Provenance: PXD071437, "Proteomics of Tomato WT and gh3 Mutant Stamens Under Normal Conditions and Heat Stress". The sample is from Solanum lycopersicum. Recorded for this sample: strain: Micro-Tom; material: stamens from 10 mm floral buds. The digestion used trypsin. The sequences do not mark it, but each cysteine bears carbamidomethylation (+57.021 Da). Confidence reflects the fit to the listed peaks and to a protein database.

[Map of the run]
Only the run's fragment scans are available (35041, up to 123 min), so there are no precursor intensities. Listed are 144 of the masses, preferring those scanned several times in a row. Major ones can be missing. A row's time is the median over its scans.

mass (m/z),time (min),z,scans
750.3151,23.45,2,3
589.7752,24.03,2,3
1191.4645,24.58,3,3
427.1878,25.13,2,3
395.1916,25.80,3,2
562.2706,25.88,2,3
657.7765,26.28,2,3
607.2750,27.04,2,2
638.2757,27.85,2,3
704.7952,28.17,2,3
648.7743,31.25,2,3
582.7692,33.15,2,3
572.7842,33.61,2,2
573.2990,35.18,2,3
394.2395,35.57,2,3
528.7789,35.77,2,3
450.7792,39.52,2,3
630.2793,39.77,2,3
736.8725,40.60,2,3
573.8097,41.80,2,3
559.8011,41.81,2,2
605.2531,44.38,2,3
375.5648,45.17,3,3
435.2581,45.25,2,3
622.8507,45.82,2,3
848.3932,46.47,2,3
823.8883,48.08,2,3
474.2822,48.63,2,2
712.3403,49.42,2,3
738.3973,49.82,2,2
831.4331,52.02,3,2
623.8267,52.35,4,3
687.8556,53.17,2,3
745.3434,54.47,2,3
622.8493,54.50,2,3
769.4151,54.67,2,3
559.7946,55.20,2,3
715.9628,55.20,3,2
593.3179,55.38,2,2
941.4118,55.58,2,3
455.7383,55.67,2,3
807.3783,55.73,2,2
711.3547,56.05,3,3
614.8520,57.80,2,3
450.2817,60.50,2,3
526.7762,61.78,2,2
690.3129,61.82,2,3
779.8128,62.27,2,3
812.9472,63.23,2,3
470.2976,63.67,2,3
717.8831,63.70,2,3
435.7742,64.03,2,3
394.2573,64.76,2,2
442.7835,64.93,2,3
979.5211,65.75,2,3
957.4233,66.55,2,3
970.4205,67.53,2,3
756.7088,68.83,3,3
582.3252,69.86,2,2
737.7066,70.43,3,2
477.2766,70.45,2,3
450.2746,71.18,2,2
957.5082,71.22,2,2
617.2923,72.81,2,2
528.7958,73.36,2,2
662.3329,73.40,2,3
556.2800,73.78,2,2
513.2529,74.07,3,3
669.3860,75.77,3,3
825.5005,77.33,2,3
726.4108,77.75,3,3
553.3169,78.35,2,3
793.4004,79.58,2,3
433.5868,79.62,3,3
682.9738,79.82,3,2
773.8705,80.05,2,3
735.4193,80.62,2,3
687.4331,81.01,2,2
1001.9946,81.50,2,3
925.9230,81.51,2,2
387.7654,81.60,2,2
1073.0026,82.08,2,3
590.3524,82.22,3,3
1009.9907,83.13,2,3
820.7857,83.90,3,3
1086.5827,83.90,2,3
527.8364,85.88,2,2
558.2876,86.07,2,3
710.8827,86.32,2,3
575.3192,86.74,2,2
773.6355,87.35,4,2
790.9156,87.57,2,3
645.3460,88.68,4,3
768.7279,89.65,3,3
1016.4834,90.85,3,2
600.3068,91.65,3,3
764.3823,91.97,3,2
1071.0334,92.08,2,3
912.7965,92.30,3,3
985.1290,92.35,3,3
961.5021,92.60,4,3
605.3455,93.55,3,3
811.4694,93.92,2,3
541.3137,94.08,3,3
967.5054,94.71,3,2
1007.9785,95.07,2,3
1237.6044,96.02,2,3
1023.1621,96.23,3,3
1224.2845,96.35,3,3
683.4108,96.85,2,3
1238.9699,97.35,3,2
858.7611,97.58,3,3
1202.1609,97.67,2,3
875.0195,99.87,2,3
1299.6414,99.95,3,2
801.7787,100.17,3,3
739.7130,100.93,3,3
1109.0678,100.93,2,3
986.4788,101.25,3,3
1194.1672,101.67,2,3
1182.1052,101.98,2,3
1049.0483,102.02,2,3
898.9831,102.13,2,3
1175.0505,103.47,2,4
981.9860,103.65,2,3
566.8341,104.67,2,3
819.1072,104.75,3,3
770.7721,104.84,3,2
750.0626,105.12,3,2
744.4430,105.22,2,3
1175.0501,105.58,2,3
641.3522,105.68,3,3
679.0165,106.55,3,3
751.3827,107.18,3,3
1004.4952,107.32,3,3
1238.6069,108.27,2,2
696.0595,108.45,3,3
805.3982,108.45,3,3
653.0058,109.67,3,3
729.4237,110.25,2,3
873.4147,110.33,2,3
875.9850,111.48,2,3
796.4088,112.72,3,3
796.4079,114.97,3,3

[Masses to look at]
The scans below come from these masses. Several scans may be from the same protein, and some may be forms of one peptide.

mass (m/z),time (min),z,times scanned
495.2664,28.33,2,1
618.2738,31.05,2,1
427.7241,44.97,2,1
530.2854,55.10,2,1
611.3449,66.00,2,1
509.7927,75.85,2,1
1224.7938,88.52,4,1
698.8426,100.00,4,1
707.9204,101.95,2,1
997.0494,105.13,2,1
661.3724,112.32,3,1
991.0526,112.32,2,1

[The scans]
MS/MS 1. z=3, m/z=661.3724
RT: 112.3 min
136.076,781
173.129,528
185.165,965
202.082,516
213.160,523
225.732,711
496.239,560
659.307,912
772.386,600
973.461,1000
What each peak is:
496.239,y4
659.307,y5
772.386,y6
973.461,y8
213.160,b2
185.165,a2
202.082,internal-SN
136.076,immonium Y
Hits:
  VLALNTAVLLSNLYDYAK via the M+1 peak [90%]

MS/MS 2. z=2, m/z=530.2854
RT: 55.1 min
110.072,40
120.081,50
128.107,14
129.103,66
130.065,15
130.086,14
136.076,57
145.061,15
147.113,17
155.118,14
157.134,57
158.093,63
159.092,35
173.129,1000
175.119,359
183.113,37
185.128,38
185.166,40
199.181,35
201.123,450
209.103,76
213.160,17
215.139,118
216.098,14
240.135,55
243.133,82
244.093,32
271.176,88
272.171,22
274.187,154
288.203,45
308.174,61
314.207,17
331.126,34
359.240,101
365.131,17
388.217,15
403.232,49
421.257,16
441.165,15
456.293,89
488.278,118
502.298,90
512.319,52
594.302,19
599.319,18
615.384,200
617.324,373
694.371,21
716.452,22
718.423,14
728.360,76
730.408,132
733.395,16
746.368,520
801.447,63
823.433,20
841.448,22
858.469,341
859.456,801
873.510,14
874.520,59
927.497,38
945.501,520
What each peak is:
175.119,y1
288.203,y2
359.240,y3
488.278,y4
617.324,y5
746.368,y6
859.456,y7
201.123,b2
314.207,b3
158.093,y1-NH3
271.176,y2-NH3
599.319,y5-H2O
728.360,y6-H2O
841.448,y7-H2O
183.113,b2-H2O
173.129,a2
157.134,internal-AI-CO
185.128,internal-AI
215.139,internal-LE-CO
243.133,internal-LE
Hits:
  SLLEEEAIR [99%]

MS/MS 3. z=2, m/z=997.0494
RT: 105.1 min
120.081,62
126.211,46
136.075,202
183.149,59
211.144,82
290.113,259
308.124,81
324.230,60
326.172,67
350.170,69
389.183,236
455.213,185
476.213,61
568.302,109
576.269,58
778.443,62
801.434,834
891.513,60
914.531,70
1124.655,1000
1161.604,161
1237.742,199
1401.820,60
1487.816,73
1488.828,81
What each peak is:
801.434,y7
1124.655,y10
1237.742,y11
308.124,b3
290.113,b3-H2O
389.183,b4-H2O
183.149,internal-IP-CO
211.144,internal-IP
324.230,internal-IPL
326.172,internal-PVE
350.170,internal-YSV
455.213,internal-PVEE
136.075,immonium Y
Hits:
  GYSVVSYIPLIPVEEISK [90%]

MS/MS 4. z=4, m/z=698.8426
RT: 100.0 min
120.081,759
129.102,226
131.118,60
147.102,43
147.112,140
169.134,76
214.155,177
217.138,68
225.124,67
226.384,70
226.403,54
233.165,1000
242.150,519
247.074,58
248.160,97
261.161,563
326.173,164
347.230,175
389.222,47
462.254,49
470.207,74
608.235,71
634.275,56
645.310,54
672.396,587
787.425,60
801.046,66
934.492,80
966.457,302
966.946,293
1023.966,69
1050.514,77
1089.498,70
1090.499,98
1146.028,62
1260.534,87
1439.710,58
What each peak is:
147.112,y1
248.160,y2
347.230,y3
462.254,y4
672.396,y6
787.425,y7
934.492,y8
1439.710,y12
966.457,y16(2+)
1023.966,y17(2+)
1089.498,y18(2+)
1146.028,y19(2+)
261.161,b2
129.102,y1-H2O
233.165,a2
214.155,internal-IQ-CO
242.150,internal-IQ
247.074,internal-MD
326.173,internal-DPL
389.222,internal-FIQ
608.235,internal-PEHED
120.081,immonium F
Hits:
  LFIQIMDPEHEDKFDFDPLDVTK [99%]

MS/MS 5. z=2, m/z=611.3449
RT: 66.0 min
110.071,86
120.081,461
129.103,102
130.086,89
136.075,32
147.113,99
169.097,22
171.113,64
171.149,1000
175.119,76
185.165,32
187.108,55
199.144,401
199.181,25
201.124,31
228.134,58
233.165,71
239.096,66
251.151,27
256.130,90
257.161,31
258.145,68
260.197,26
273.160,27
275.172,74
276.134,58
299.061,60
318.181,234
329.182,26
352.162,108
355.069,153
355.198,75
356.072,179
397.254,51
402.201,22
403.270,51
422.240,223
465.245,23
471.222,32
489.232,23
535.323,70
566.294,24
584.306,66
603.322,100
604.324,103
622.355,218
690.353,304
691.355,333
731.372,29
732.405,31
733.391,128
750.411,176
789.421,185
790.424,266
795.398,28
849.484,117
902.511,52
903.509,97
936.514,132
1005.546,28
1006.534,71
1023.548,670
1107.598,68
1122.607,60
What each peak is:
147.113,y1
275.172,y2
422.240,y3
535.323,y4
622.355,y5
750.411,y6
849.484,y7
936.514,y8
1023.548,y9
1122.607,y10
199.144,b2
129.103,y1-H2O
130.086,y1-NH3
257.161,y2-H2O
258.145,y2-NH3
732.405,y6-H2O
733.391,y6-NH3
355.198,b4-H2O
171.149,a2
169.097,internal-VS-H2O
187.108,internal-VS
201.124,internal-SL
228.134,internal-VQ
276.134,internal-FQ
329.182,internal-QSL
402.201,internal-SSVQ
120.081,immonium F
Hits:
  VVSSVQSLFQK [99%]

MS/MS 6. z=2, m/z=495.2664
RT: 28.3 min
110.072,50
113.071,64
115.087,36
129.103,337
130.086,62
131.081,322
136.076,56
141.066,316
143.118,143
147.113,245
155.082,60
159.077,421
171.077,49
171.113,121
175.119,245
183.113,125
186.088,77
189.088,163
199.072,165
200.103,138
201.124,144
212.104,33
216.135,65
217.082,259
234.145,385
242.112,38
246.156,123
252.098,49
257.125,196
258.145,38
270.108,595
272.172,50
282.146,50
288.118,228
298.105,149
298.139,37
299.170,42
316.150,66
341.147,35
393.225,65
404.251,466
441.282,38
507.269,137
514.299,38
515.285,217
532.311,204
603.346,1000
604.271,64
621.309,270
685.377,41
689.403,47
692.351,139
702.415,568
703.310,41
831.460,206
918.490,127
What each peak is:
147.113,y1
234.145,y2
404.251,y4
532.311,y5
603.346,y6
702.415,y7
831.460,y8
918.490,y9
159.077,b2
288.118,b3
129.103,y1-H2O
130.086,y1-NH3
216.135,y2-H2O
514.299,y5-H2O
515.285,y5-NH3
258.145,y5-NH3(2+)
141.066,b2-H2O
270.108,b3-H2O
131.081,a2
143.118,internal-VA-CO
171.113,internal-VA
183.113,internal-LS-H2O
186.088,internal-QG
189.088,internal-SE-CO
199.072,internal-SE-H2O
200.103,internal-AQ
201.124,internal-LS
217.082,internal-SE
257.125,internal-AQG
298.139,internal-SEV-H2O
299.170,internal-VAQ
316.150,internal-SEV
Hits:
  ASEVAQGLSK [99%]

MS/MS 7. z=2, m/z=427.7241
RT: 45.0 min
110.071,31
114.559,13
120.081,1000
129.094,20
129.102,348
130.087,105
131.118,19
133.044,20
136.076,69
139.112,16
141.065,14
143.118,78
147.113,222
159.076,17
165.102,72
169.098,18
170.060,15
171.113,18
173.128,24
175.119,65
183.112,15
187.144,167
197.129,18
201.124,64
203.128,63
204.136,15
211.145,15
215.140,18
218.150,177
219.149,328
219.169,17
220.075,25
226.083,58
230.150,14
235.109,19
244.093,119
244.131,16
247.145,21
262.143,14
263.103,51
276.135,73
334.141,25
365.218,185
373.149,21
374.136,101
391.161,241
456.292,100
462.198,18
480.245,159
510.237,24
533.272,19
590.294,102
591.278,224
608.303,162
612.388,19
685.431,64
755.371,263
What each peak is:
147.113,y1
218.150,y2
365.218,y3
480.245,y4
608.303,y5
755.371,y6
247.145,b2
129.102,y1-H2O
130.087,y1-NH3
201.124,y2-NH3
590.294,y5-H2O
591.278,y5-NH3
219.149,a2
235.109,internal-DF-CO
244.093,internal-QD
263.103,internal-DF
276.135,internal-FQ
334.141,internal-DFA
391.161,internal-FQD
462.198,internal-QDFA
120.081,immonium F
Hits:
  VFQDFAK [99%]

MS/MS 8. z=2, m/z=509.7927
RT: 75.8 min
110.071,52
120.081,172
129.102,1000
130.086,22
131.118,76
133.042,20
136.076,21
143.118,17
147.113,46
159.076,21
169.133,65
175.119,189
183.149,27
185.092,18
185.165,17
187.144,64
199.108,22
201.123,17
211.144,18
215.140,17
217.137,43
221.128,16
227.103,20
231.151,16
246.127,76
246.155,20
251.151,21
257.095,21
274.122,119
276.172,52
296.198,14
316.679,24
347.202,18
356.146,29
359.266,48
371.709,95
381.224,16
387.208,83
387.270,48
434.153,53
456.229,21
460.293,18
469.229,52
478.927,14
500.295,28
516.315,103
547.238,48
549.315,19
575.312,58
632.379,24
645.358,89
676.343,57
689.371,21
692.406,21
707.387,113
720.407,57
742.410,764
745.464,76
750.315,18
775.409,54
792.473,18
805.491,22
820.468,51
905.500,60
What each peak is:
147.113,y1
359.266,y3
632.379,y5
745.464,y6
905.500,y7
274.122,b2
387.208,b3
547.238,b4
129.102,y1-H2O
130.086,y1-NH3
246.127,a2
133.042,immonium C(cam)
Hits:
  ICLCILVK [90%]

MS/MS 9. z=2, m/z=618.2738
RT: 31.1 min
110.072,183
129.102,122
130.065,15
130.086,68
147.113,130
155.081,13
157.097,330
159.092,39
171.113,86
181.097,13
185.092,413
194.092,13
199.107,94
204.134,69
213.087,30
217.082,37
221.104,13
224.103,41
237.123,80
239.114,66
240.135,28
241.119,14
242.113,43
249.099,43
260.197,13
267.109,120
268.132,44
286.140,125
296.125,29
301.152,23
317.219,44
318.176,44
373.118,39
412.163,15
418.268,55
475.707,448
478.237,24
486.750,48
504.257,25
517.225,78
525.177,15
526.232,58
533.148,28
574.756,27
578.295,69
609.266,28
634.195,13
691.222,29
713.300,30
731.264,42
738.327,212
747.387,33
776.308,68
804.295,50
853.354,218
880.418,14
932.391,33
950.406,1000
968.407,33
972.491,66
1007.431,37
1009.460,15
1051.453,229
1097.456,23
What each peak is:
147.113,y1
260.197,y2
317.219,y3
418.268,y4
578.295,y5
738.327,y6
853.354,y7
950.406,y8
475.707,y8(2+)
1051.453,y9
526.232,y9(2+)
574.756,y10(2+)
185.092,b2
286.140,b3
129.102,y1-H2O
130.086,y1-NH3
932.391,y8-H2O
517.225,y9-H2O(2+)
268.132,b3-H2O
157.097,a2
609.266,prec-H2O(2+)
171.113,internal-GL
181.097,internal-PT-H2O
199.107,internal-PT
213.087,internal-PD
373.118,internal-PDC
533.148,internal-PDCC
634.195,internal-PDCCT
691.222,internal-PDCCTG
Hits:
  SPTPDCCTGLK [99%]

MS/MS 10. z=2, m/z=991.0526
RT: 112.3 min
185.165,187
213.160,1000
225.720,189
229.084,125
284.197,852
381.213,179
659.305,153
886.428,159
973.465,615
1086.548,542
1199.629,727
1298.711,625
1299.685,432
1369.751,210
What each peak is:
381.213,y3
659.305,y5
886.428,y7
973.465,y8
1086.548,y9
1199.629,y10
1298.711,y11
213.160,b2
284.197,b3
185.165,a2
Hits:
  VLALNTAVLLSNLYDYAK [99%]

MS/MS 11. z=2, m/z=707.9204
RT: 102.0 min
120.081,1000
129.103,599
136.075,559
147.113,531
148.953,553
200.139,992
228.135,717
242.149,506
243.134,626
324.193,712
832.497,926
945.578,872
What each peak is:
147.113,y1
832.497,y8
945.578,y9
228.135,b2
129.103,y1-H2O
324.193,b3-NH3
200.139,a2
242.149,internal-LGA
243.134,internal-LE
Hits:
  QVLELGALTVLMK [90%]

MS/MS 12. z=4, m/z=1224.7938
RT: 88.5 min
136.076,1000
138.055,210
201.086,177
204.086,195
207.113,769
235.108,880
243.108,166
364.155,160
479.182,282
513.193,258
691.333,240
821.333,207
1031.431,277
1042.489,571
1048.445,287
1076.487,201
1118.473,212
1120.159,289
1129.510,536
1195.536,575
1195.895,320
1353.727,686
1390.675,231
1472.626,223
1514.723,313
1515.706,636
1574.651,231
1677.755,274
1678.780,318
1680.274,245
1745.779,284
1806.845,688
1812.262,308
What each peak is: nothing assigned
Hits: unidentified

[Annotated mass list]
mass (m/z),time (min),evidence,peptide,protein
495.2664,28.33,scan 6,ASEVAQGLSK,REF/SRPP-like protein (A0A3Q7GG77)
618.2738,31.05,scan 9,SPTPDCCTGLK,Bifunctional inhibitor/plant lipid transfer protein/seed storage helical domain-containing protein (A0A3Q7EQZ3)
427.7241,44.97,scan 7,VFQDFAK,Bifunctional inhibitor/plant lipid transfer protein/seed storage helical domain-containing protein (A0A3Q7EQZ3)
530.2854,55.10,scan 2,SLLEEEAIR,cat2
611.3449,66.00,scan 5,VVSSVQSLFQK,REF/SRPP-like protein (A0A3Q7GG77)
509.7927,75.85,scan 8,ICLCILVK,Bifunctional inhibitor/plant lipid transfer protein/seed storage helical domain-containing protein (A0A3Q7EQZ3)
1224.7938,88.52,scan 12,unknown,-
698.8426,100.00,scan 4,LFIQIMDPEHEDKFDFDPLDVTK,cat2
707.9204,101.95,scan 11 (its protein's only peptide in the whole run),QVLELGALTVLMK,Nucleotide exchange factor Fes1 domain-containing protein (A0A3Q7FYQ6) (rests on one peptide)
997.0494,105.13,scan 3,GYSVVSYIPLIPVEEISK,REF/SRPP-like protein (A0A3Q7GG77)
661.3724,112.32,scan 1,VLALNTAVLLSNLYDYAK via the M+1 peak,REF/SRPP-like protein (A0A3Q7GG77)
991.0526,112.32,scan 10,VLALNTAVLLSNLYDYAK,REF/SRPP-like protein (A0A3Q7GG77)

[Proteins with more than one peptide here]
- Scans 1, 3, 5, 6 and 10: 4 peptides of REF/SRPP-like protein (LOC101268572, A0A3Q7GG77). These scans cover residues 23-40, 101-121 and 189-206 of its 230 residues.
- Scans 2 and 4: 2 peptides of Catalase (cat2, A0A1B1FIK8). These scans cover residues 234-242 and 269-291 of its 492 residues.
- Scans 7, 8 and 9: 3 peptides of Bifunctional inhibitor/plant lipid transfer protein/seed storage helical domain-containing protein (LOC101250539, A0A3Q7EQZ3). These scans cover residues 54-64, 72-79 and 129-135 of its 193 residues.